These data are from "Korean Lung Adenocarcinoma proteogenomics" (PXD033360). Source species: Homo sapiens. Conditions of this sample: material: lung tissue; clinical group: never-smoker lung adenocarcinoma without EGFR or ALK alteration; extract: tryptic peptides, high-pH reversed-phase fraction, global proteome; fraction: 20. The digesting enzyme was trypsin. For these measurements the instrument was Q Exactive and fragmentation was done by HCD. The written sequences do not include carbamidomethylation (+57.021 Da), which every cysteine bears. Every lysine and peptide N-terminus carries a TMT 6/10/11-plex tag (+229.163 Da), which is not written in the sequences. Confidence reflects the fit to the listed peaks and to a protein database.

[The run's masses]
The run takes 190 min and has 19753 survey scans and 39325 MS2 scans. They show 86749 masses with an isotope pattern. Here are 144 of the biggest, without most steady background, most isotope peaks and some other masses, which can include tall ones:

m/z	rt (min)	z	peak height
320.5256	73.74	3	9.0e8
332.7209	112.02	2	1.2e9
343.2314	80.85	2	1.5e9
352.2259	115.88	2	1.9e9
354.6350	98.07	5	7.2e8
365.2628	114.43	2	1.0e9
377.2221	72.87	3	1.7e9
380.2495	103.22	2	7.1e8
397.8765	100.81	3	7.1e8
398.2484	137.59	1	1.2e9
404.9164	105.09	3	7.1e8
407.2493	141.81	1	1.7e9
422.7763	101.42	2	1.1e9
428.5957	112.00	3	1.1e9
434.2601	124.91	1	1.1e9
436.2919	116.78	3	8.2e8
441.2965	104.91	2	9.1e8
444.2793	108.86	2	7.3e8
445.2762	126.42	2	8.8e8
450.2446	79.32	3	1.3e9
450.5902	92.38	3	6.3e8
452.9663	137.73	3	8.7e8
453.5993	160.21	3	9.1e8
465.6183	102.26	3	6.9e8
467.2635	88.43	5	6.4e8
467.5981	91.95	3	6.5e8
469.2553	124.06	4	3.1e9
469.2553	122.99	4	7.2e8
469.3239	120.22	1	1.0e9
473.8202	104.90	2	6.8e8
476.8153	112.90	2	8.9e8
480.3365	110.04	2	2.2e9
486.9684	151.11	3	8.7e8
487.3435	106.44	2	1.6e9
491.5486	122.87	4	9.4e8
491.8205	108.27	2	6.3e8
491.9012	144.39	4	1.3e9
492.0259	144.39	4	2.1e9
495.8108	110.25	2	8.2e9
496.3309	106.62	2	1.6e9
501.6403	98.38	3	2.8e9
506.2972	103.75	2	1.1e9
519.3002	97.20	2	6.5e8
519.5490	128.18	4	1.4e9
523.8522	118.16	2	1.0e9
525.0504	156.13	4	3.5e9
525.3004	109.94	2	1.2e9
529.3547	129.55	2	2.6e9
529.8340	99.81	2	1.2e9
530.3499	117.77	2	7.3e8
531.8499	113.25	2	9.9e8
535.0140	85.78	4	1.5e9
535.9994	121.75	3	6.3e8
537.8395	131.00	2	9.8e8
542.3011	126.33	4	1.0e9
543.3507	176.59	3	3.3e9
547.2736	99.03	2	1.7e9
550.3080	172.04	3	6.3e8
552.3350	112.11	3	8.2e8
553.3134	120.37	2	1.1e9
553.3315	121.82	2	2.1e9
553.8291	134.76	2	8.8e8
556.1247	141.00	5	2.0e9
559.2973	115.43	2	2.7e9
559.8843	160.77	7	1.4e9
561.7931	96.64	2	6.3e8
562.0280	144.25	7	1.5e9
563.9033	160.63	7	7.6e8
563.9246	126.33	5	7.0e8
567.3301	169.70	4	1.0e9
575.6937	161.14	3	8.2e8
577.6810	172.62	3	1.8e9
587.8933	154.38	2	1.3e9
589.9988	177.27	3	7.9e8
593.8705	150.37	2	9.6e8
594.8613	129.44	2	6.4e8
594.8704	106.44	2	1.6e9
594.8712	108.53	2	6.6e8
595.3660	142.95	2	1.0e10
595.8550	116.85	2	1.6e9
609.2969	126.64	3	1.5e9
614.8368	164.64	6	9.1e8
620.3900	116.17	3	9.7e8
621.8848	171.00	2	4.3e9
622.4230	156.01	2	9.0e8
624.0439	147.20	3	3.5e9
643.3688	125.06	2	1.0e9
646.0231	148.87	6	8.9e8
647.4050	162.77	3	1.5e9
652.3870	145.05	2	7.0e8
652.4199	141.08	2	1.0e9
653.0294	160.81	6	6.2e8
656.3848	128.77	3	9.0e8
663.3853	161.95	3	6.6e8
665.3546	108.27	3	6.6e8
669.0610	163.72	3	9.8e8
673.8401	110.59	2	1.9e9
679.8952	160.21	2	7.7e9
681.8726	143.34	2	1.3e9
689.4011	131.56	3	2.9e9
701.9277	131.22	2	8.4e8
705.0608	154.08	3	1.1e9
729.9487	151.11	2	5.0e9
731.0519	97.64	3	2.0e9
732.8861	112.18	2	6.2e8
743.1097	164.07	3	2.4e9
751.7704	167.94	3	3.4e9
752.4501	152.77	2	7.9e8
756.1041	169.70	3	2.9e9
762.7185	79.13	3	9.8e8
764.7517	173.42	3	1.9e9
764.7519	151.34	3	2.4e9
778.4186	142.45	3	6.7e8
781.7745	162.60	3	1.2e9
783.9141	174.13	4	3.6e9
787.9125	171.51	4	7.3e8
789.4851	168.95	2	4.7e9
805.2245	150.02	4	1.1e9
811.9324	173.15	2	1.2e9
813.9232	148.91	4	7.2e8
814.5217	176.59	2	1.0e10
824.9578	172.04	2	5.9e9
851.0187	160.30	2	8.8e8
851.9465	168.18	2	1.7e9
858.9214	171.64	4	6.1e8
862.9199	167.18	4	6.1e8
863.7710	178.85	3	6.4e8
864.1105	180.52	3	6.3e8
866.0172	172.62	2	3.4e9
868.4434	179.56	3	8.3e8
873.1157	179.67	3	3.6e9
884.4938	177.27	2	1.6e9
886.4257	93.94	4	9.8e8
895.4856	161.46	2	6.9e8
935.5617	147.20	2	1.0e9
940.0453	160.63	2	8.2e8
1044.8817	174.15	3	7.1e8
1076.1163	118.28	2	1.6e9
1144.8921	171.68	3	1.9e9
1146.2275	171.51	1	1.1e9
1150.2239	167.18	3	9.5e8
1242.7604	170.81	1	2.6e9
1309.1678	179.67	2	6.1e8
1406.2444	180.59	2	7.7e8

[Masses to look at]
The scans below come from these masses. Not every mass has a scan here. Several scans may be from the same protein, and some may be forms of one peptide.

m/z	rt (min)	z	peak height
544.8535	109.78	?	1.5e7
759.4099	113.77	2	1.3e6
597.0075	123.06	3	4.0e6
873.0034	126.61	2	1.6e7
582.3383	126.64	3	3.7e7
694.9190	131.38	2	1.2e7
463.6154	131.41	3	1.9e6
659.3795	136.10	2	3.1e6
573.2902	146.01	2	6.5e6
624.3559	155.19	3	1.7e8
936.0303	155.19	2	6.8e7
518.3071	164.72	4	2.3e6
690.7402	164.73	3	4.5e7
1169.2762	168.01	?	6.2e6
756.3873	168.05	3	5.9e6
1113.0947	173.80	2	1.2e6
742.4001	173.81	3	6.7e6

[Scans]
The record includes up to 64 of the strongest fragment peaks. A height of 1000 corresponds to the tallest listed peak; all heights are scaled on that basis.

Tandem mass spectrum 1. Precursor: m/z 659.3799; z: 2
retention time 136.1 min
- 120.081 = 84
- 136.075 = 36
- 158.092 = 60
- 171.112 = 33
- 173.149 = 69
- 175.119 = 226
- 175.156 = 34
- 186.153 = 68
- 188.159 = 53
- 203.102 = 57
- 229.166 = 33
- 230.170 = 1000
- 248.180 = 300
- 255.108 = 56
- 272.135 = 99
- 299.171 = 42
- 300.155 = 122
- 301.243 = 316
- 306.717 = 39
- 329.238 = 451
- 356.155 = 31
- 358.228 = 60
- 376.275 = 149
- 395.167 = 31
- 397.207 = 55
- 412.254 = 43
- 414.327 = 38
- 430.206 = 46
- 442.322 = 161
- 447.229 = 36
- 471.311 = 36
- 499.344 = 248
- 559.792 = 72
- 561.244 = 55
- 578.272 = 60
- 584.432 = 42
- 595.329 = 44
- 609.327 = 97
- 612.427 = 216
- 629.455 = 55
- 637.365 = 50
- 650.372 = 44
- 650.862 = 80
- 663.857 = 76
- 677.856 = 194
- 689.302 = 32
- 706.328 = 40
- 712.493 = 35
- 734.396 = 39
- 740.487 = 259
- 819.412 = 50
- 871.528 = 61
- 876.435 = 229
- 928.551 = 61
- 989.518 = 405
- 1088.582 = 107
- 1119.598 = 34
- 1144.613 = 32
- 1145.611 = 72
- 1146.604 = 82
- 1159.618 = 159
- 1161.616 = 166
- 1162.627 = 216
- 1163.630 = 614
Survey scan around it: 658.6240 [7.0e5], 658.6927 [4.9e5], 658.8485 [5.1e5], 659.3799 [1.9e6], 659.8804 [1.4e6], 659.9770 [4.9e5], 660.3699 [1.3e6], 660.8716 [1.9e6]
Candidate peptides:
- VIGLQMGTNR 0.99
Protein: Transgelin-2 (TAGLN2, P37802)
Peak assignments: y1-17 = 158.092, internal IG = 171.112, y1 = 175.119, cleaved tag = 230.170, y2-17 = 272.135, internal GLQ = 299.171, a1 = 301.243, b1 = 329.238, internal IGLQ = 412.254, a2 = 414.327, y4-17 = 430.206, b2 = 442.322, y4 = 447.229, b3 = 499.344, y5-17 = 561.244, y5 = 578.272, a4 = 584.432, b4 = 612.427, precursor-18^2 = 650.372, precursor-17^2 = 650.862, y6-17 = 689.302, y6 = 706.328, a5 = 712.493, b5 = 740.487, y7 = 819.412, b6 = 871.528, y8 = 876.435, b7 = 928.551, y9 = 989.518

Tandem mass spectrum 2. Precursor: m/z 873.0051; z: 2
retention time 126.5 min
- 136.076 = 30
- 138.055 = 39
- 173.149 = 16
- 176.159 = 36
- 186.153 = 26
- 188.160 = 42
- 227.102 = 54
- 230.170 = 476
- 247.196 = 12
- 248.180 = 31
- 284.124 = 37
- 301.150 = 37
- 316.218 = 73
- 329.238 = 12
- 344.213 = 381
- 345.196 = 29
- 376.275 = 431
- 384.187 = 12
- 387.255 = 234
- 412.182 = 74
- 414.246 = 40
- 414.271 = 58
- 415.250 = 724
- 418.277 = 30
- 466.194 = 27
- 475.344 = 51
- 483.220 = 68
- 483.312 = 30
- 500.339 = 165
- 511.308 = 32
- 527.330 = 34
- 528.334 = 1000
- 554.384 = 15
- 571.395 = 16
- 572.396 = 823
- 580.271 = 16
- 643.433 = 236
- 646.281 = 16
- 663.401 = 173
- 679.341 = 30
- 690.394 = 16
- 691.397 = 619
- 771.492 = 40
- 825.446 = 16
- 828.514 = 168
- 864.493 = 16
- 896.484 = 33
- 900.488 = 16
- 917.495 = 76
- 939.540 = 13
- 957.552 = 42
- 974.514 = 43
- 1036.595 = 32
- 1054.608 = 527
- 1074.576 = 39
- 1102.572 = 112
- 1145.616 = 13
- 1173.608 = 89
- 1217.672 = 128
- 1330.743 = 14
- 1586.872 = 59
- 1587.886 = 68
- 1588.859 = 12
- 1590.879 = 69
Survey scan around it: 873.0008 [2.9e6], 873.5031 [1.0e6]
Candidate peptides:
- NALYPEGQAPVK 0.99
Protein: Transgelin-2 (TAGLN2, P37802)
Peak assignments: imm(Y) = 136.076, internal PE = 227.102, cleaved tag = 230.170, internal PEG = 284.124, a1 = 316.218, b1 = 344.213, y1 = 376.275, a2 = 387.255, internal PEGQ = 412.182, b2 = 415.250, y2 = 475.344, internal PEGQA = 483.220, a3 = 500.339, b3-17 = 511.308, b3 = 528.334, y3-18 = 554.384, y3 = 572.396, internal PEGQAP = 580.271, y4 = 643.433, a4 = 663.401, b4 = 691.397, y5 = 771.492, y6 = 828.514, precursor-17^2 = 864.493, b6 = 917.495, y7-18 = 939.540, y7 = 957.552, b7 = 974.514, y8-18 = 1036.595, y8 = 1054.608, a8 = 1074.576, b8 = 1102.572, a9 = 1145.616, b9 = 1173.608, y9 = 1217.672

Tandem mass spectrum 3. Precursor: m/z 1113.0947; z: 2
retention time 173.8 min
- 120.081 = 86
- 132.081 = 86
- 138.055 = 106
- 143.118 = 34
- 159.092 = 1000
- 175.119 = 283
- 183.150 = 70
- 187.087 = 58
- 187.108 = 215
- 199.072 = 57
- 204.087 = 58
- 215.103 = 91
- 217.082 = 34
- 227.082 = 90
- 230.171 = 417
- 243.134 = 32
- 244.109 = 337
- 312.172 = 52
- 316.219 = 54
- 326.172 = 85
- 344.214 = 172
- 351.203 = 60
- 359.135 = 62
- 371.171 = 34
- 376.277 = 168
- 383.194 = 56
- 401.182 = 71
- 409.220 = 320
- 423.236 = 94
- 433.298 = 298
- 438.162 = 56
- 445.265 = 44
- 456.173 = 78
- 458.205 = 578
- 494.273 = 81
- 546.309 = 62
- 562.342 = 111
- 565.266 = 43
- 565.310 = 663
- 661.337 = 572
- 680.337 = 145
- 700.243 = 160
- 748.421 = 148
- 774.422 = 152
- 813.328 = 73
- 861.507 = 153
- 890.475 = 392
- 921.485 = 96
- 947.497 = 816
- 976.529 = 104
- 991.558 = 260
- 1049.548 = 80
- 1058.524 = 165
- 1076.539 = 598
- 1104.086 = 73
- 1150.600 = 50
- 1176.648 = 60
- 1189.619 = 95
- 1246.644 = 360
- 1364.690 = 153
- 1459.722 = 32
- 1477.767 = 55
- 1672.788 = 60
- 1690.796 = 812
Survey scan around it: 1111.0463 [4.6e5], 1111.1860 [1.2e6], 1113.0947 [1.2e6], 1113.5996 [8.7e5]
Candidate peptides:
- NTTDIFQTVDLWEGK 0.99
Protein: Transgelin-2 (TAGLN2, P37802)
Peak assignments: imm(F) = 120.081, imm(W) = 159.092, cleaved tag = 230.171, a1 = 316.219, b1 = 344.214, y1 = 376.277, y2 = 433.298, b2 = 445.265, b3 = 546.309, y3 = 562.342, b4 = 661.337, y4 = 748.421, b5 = 774.422, y5 = 861.507, b6 = 921.485, y6 = 976.529, b7 = 1049.548, precursor-18^2 = 1104.086, b8 = 1150.600, y8 = 1176.648, b10 = 1364.690, b11 = 1477.767

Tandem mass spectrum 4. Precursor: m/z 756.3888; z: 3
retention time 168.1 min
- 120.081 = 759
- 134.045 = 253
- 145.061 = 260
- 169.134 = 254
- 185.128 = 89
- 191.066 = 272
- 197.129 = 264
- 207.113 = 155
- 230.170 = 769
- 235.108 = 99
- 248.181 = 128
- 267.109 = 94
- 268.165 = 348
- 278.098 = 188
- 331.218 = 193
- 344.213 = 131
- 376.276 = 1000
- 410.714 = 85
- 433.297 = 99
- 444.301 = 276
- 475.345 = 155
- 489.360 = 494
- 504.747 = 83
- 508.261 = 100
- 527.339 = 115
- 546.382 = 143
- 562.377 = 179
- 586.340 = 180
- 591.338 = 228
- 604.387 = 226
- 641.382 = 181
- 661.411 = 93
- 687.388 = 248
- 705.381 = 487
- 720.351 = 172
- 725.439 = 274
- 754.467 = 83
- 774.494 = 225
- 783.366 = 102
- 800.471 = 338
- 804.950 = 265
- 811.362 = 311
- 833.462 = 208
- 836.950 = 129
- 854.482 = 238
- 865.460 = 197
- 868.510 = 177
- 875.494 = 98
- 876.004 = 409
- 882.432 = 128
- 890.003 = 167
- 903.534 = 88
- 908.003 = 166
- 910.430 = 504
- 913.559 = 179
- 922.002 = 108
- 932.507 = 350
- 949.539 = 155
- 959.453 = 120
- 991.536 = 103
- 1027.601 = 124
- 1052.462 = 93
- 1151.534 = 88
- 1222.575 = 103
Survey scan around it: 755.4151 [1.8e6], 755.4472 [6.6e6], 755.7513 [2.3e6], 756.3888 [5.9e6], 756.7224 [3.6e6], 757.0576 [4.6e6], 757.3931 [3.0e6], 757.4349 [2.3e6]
Candidate peptides:
- TLM(ox)NLGGLAVARDDGLFSGD 0.99
Protein: Transgelin-2 (TAGLN2, P37802)
Peak assignments: imm(F) = 120.081, y1 = 134.045, y2 = 191.066, cleaved tag = 230.170, y3 = 278.098, b1 = 331.218, b2 = 444.301, b3-64 = 527.339, b3 = 591.338, b4-64 = 641.382, b4 = 705.381, b5-64 = 754.467, b14^2 = 836.950, b15^2 = 865.460, b7-64 = 868.510, b6 = 875.494, b16^2 = 922.002, b7 = 932.507, y10 = 1052.462, y11 = 1151.534, y12 = 1222.575

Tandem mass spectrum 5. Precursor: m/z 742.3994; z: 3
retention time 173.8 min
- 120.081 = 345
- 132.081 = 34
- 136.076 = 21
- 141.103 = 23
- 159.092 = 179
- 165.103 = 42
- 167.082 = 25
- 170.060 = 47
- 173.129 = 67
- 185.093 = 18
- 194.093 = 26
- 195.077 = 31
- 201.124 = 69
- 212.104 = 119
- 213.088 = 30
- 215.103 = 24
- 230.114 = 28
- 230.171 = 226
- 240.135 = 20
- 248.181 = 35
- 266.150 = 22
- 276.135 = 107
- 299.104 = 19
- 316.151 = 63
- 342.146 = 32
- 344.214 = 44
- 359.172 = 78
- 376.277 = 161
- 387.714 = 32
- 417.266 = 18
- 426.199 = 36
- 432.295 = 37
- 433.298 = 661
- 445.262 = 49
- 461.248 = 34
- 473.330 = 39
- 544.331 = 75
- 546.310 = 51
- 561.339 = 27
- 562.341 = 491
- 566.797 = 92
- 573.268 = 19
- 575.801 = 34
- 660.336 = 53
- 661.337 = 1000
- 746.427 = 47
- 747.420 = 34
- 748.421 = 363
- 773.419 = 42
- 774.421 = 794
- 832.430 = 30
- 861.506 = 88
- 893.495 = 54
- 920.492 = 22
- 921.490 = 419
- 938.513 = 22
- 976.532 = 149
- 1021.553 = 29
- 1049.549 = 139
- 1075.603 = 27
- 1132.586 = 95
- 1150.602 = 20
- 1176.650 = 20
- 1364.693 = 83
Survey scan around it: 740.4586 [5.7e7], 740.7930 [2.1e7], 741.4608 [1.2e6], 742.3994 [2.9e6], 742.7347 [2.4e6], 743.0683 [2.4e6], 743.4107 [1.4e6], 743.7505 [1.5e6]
Same neutral mass as scan 3, in a different charge state and at about the same time. Shared peaks include that scan's b10, y1, y2, y3, y4, y5, y6 and y8.
Candidate peptides:
- NTTDIFQTVDLWEGK 0.99
Protein: Transgelin-2 (TAGLN2, P37802)
Peak assignments: imm(F) = 120.081, imm(W) = 159.092, internal TV-28 = 173.129, internal TV = 201.124, internal QT-18 = 212.104, internal VD = 215.103, internal QT = 230.114, cleaved tag = 230.171, internal FQ = 276.135, internal TVD = 316.151, b1 = 344.214, y1 = 376.277, a2 = 417.266, y2 = 433.298, b2 = 445.262, y3-18 = 544.331, b3 = 546.310, y3 = 562.341, b4 = 661.337, a5 = 746.427, y4 = 748.421, b5 = 774.421, y5 = 861.506, a6 = 893.495, b6 = 921.490, y6 = 976.532, a7 = 1021.553, b7 = 1049.549, y7 = 1075.603, b8-18 = 1132.586, b8 = 1150.602, y8 = 1176.650, b10 = 1364.693

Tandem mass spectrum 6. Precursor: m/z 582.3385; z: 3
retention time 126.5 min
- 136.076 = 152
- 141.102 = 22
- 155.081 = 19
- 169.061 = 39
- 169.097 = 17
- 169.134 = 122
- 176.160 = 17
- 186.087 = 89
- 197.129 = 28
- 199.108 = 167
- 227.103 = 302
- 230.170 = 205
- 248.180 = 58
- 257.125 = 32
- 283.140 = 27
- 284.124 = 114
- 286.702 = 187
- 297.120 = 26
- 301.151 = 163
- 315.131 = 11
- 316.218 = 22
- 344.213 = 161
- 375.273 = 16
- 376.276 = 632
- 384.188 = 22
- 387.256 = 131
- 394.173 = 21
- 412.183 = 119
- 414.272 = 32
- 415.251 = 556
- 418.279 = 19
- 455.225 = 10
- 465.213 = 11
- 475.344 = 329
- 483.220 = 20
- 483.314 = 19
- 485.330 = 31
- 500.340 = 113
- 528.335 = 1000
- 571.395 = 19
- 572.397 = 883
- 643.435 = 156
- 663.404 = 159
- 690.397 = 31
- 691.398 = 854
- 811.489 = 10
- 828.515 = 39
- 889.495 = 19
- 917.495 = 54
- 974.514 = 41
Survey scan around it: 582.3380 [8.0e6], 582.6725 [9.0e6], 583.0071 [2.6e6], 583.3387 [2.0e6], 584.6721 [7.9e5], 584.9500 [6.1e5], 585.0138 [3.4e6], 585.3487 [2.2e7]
Same neutral mass as scan 2, at another charge and at about the same time. Shared peaks include scan 2's b4, b6, b7, y1, y2, y3, y4 and y6.
Candidate peptides:
- NALYPEGQAPVK 0.99
Protein: Transgelin-2 (TAGLN2, P37802)
Peak assignments: imm(Y) = 136.076, internal AP-28 = 141.102, internal AP = 169.097, internal PV-28 = 169.134, internal GQ = 186.087, internal PV = 197.129, internal PE-28 = 199.108, internal PE = 227.103, cleaved tag = 230.170, internal GQA = 257.125, internal PEG = 284.124, y3^2 = 286.702, internal EGQ-18 = 297.120, internal EGQ = 315.131, a1 = 316.218, b1 = 344.213, y1 = 376.276, a2 = 387.256, internal PEGQ = 412.183, b2 = 415.251, y2 = 475.344, internal PEGQA = 483.220, a3 = 500.340, b3 = 528.335, y3 = 572.397, y4 = 643.435, a4 = 663.404, b4 = 691.398, y6-17 = 811.489, y6 = 828.515, a6 = 889.495, b6 = 917.495, b7 = 974.514

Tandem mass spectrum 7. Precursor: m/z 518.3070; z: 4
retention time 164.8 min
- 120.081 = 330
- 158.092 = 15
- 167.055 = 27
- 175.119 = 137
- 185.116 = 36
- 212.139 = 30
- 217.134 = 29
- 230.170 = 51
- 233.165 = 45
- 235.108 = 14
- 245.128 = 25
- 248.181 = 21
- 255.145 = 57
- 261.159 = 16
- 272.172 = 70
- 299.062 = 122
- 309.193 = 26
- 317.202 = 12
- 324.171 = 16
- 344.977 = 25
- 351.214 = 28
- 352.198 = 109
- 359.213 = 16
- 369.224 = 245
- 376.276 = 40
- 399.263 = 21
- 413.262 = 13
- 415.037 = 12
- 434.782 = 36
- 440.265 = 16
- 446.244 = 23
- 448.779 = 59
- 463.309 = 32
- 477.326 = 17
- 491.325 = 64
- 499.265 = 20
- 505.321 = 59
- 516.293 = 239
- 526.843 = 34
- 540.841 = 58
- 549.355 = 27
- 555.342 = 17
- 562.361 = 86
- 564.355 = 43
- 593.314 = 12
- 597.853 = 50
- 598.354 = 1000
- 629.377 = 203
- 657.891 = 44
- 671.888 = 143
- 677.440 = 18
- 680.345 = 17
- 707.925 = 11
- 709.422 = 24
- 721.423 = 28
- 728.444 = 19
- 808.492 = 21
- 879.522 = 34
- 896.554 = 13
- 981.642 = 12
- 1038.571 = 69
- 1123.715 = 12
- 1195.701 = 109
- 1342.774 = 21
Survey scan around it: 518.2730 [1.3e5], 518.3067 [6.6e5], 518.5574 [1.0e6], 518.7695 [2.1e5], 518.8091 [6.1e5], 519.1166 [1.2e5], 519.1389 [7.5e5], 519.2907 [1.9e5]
Candidate peptides:
- SVRPGVAIADFVIFPPR 0.99
Protein: Homogentisate 1,2-dioxygenase (HGD, Q93099)
Peak assignments: imm(F) = 120.081, y1-17 = 158.092, y1 = 175.119, y3^2 = 185.116, internal FP-28 = 217.134, cleaved tag = 230.170, internal IF-28 = 233.165, internal FP = 245.128, y2-17 = 255.145, internal IF = 261.159, y2 = 272.172, b1 = 317.202, y3-18 = 351.214, y3-17 = 352.198, y3 = 369.224, b6^2 = 413.262, b7-17^2 = 440.265, b7^2 = 448.779, y4-17 = 499.265, b8^2 = 505.321, y4 = 516.293, b9^2 = 540.841, b3-17 = 555.342, b10^2 = 598.354, y5 = 629.377, b11^2 = 671.888, b5-17 = 709.422, b12^2 = 721.423, y6 = 728.444, b6-17 = 808.492, b7-17 = 879.522, b7 = 896.554, b10 = 1195.701, b11 = 1342.774

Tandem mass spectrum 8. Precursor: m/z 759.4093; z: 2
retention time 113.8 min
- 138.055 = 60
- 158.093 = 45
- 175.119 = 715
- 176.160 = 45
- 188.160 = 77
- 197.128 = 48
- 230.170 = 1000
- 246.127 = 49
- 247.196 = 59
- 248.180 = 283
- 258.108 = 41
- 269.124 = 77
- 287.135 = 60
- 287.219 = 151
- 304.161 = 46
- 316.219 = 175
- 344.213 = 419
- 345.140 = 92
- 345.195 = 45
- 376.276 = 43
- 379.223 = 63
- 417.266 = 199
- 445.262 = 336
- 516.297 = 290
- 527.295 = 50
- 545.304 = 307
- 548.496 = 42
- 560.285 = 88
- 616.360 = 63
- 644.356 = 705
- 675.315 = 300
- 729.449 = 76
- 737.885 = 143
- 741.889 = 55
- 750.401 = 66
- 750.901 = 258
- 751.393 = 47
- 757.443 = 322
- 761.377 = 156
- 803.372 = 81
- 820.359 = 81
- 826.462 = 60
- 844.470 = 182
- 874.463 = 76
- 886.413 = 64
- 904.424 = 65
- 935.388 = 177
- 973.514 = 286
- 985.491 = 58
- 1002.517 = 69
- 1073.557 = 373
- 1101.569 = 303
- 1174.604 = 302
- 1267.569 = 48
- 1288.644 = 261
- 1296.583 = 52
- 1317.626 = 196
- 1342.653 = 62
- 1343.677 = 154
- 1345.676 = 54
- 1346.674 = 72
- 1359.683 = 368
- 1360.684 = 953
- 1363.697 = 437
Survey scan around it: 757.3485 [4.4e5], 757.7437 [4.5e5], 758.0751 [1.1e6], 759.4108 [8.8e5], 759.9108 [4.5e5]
Candidate peptides:
- NTAQLSEQLER 0.99
Protein: Golgin-45 (BLZF1, Q9H2G9)
Peak assignments: y1-17 = 158.093, y1 = 175.119, cleaved tag = 230.170, internal EQ = 258.108, y2-17 = 287.135, y2 = 304.161, a1 = 316.219, b1 = 344.213, internal SEQ = 345.140, a2 = 417.266, b2 = 445.262, b3 = 516.297, y4-18 = 527.295, y4 = 545.304, a4 = 616.360, b4 = 644.356, a5 = 729.449, precursor-18^2 = 750.401, precursor-17^2 = 750.901, b5 = 757.443, y6 = 761.377, b6-18 = 826.462, b6 = 844.470, y7 = 874.463, b7 = 973.514, y8-17 = 985.491, y8 = 1002.517, y9 = 1073.557, b8 = 1101.569, y10 = 1174.604

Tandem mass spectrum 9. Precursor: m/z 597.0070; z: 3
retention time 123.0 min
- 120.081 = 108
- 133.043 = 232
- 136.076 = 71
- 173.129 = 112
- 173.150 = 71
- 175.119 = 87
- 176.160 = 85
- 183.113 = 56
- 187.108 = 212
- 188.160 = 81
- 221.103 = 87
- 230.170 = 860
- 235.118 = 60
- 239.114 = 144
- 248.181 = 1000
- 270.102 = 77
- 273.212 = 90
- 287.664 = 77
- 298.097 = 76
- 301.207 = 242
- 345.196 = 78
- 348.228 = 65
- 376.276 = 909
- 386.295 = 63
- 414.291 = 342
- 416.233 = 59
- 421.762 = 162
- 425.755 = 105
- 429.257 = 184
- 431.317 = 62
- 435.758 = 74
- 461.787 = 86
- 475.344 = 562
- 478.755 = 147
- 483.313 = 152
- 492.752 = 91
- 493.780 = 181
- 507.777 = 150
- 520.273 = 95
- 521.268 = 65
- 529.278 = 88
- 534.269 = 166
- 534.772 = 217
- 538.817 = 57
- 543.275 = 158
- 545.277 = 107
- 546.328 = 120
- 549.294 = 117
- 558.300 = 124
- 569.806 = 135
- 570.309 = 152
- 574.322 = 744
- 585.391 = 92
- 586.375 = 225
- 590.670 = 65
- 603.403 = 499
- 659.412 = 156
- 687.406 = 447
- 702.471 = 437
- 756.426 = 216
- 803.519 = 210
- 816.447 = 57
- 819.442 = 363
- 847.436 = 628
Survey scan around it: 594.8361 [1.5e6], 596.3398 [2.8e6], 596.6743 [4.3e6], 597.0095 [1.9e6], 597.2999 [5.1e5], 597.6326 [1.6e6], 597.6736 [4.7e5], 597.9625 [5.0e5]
Candidate peptides:
- ALCLCHTVQVK at M+2 0.99
Protein: Phospholipid-transporting ATPase IH (ATP11A, P98196)
Peak assignments: imm(C(cam)) = 133.043, internal HT-18 = 221.103, cleaved tag = 230.170, internal HT = 239.114, internal CH-28 = 270.102, a1 = 273.212, internal CH = 298.097, b1 = 301.207, y1 = 376.276, a2 = 386.295, b2 = 414.291, y6-18^2 = 461.787, y2 = 475.344, b6^2 = 492.752, b7-18^2 = 534.269, b7-18^2+i = 534.772, b7^2 = 543.275, a3 = 546.328, b3 = 574.322, y3-18 = 585.391, y3-17 = 586.375, precursor-17^3 = 590.670, y3 = 603.403, a4 = 659.412, b4 = 687.406, y4 = 702.471, y5 = 803.519, a5 = 819.442, b5 = 847.436

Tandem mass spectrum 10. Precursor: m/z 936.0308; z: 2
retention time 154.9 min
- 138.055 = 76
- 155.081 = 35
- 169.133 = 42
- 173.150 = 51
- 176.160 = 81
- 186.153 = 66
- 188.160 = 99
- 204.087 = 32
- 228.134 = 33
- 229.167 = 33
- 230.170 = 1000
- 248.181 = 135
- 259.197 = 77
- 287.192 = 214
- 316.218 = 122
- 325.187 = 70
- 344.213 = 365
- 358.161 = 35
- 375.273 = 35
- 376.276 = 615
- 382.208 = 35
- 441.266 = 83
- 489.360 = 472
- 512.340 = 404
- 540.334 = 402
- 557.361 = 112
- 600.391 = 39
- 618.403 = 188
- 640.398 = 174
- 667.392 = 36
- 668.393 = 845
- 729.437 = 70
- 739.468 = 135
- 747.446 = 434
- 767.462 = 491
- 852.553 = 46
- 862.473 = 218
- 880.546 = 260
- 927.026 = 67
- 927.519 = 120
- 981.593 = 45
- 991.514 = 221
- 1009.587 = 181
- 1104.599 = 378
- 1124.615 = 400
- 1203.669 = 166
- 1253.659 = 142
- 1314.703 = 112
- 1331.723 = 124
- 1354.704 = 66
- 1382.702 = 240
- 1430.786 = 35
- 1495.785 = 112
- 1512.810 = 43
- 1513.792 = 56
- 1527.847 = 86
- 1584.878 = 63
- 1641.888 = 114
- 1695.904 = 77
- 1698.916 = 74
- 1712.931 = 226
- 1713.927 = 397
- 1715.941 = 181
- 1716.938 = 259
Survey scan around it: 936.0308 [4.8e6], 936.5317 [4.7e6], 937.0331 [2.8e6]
Candidate peptides:
- GGPVQVLEDEELK 0.99
Protein: Methanethiol oxidase (SELENBP1, Q13228)
Peak assignments: internal GP = 155.081, internal VQ = 228.134, cleaved tag = 230.170, a1 = 259.197, b1 = 287.192, a2 = 316.218, internal PVQ = 325.187, b2 = 344.213, internal LED = 358.161, y1 = 376.276, internal GPVQ = 382.208, b3 = 441.266, y2 = 489.360, a4 = 512.340, b4 = 540.334, y3-18 = 600.391, y3 = 618.403, a5 = 640.398, b5 = 668.393, y4-18 = 729.437, a6 = 739.468, y4 = 747.446, b6 = 767.462, a7 = 852.553, y5 = 862.473, b7 = 880.546, precursor-18^2 = 927.026, precursor-17^2 = 927.519, a8 = 981.593, y6 = 991.514, b8 = 1009.587, y7 = 1104.599, b9 = 1124.615, y8 = 1203.669, b10 = 1253.659, y9-17 = 1314.703, y9 = 1331.723, a11 = 1354.704, b11 = 1382.702, y10 = 1430.786, b12 = 1495.785, y11 = 1527.847, y12 = 1584.878

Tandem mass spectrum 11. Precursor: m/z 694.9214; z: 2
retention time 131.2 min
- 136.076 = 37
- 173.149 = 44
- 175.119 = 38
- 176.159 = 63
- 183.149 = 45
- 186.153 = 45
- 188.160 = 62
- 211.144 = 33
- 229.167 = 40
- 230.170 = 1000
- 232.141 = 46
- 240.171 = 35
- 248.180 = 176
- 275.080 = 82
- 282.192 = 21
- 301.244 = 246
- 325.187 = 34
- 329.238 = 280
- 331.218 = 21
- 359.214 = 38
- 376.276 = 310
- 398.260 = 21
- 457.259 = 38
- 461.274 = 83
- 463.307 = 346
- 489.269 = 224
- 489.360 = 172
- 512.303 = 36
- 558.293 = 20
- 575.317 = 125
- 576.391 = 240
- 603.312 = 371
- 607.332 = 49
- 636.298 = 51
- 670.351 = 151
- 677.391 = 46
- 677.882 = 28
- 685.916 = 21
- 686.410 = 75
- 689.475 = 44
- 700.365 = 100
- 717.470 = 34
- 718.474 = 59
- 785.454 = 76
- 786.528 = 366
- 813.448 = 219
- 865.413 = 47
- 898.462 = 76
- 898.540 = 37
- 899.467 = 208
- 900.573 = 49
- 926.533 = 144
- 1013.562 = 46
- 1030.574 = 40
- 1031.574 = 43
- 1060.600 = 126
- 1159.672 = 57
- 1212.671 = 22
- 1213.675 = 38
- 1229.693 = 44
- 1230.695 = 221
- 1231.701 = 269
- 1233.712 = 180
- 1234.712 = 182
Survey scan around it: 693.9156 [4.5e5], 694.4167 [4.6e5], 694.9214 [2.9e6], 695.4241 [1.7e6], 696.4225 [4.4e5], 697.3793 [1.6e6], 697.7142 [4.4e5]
Candidate peptides:
- VCNPIISK 0.99
Protein: Heat shock-related 70 kDa protein 2 (HSPA2, P54652)
Peak assignments: internal PI-28 = 183.149, internal PI = 211.144, cleaved tag = 230.170, internal CN = 275.080, a1 = 301.244, internal NPI = 325.187, b1 = 329.238, y1 = 376.276, a2 = 461.274, y2 = 463.307, b2 = 489.269, a3 = 575.317, y3 = 576.391, b3 = 603.312, precursor-18^2 = 685.916, precursor-17^2 = 686.410, y4 = 689.475, b4 = 700.365, a5 = 785.454, y5 = 786.528, b5 = 813.448, a6 = 898.540, y6 = 900.573, b6 = 926.533, b7 = 1013.562, y7 = 1060.600

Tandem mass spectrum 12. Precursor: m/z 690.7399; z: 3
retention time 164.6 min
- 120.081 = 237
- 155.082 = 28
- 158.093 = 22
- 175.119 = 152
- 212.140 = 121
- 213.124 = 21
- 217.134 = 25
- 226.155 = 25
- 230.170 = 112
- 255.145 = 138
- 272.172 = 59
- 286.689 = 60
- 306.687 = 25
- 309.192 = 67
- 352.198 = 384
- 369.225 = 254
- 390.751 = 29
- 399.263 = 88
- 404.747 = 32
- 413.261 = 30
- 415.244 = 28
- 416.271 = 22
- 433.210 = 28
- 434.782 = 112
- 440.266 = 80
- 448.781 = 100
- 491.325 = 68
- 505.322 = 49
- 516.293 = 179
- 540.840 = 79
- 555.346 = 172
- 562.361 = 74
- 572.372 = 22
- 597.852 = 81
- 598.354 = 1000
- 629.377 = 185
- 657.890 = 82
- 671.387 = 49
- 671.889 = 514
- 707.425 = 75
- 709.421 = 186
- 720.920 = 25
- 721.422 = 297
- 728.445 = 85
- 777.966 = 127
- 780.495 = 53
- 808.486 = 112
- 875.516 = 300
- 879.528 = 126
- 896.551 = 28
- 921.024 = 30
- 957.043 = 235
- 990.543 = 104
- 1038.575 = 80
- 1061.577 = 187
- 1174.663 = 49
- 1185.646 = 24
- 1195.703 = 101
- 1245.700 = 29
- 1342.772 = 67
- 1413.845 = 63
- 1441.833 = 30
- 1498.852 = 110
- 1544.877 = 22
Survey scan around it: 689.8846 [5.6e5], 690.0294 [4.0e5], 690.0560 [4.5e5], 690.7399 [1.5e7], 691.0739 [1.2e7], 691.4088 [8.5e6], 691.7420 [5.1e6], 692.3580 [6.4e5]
Same neutral mass as scan 7, in a different charge state and at about the same time. Shared peaks include that scan's b11^2, b12^2, y1, y2, y3, y4, y5 and y6.
Candidate peptides:
- SVRPGVAIADFVIFPPR 0.99
Protein: Homogentisate 1,2-dioxygenase (HGD, Q93099)
Peak assignments: imm(F) = 120.081, internal PG = 155.082, y1-17 = 158.093, y1 = 175.119, cleaved tag = 230.170, y2-17 = 255.145, y2 = 272.172, b3^2 = 286.689, y3-17 = 352.198, y3 = 369.225, b6-17^2 = 404.747, b6^2 = 413.261, b2 = 416.271, internal ADFV = 433.210, b7-17^2 = 440.266, b7^2 = 448.781, b8^2 = 505.322, y4 = 516.293, b9^2 = 540.840, b3-17 = 555.346, b3 = 572.372, b10^2 = 598.354, y5 = 629.377, b11^2 = 671.889, b5-17 = 709.421, b12^2 = 721.422, y6 = 728.445, b13^2 = 777.966, b6-17 = 808.486, y7 = 875.516, b7-17 = 879.528, b7 = 896.551, y8 = 990.543, y9 = 1061.577, y10 = 1174.663, b10 = 1195.703, y11 = 1245.700, b11 = 1342.772, a12 = 1413.845, b12 = 1441.833, y14 = 1498.852

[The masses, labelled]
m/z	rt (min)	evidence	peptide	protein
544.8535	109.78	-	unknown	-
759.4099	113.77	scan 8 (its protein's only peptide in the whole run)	NTAQLSEQLER	BLZF1 (rests on one peptide)
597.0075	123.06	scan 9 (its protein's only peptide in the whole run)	ALCLCHTVQVK at M+2	ATP11A (rests on one peptide)
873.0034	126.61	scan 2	NALYPEGQAPVK	TAGLN2
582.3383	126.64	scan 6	NALYPEGQAPVK	TAGLN2
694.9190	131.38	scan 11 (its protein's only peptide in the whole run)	VCNPIISK	HSPA2 (rests on one peptide)
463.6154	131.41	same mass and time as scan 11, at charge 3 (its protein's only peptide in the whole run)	VCNPIISK	HSPA2 (rests on one peptide)
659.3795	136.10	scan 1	VIGLQMGTNR	TAGLN2
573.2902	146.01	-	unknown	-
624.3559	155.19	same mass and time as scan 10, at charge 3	GGPVQVLEDEELK	SELENBP1
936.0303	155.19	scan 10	GGPVQVLEDEELK	SELENBP1
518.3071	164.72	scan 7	SVRPGVAIADFVIFPPR	HGD
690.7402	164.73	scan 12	SVRPGVAIADFVIFPPR	HGD
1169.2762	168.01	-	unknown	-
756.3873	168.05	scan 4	TLM(ox)NLGGLAVARDDGLFSGD	TAGLN2
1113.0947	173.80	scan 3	NTTDIFQTVDLWEGK	TAGLN2
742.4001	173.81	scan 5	NTTDIFQTVDLWEGK	TAGLN2

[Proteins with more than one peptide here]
- Scans 1, 2, 3, 4, 5 and 6: 4 peptides of Transgelin-2 (TAGLN2, P37802). These scans cover residues 67-78, 106-120, 128-147 and 173-182 of its 199 residues.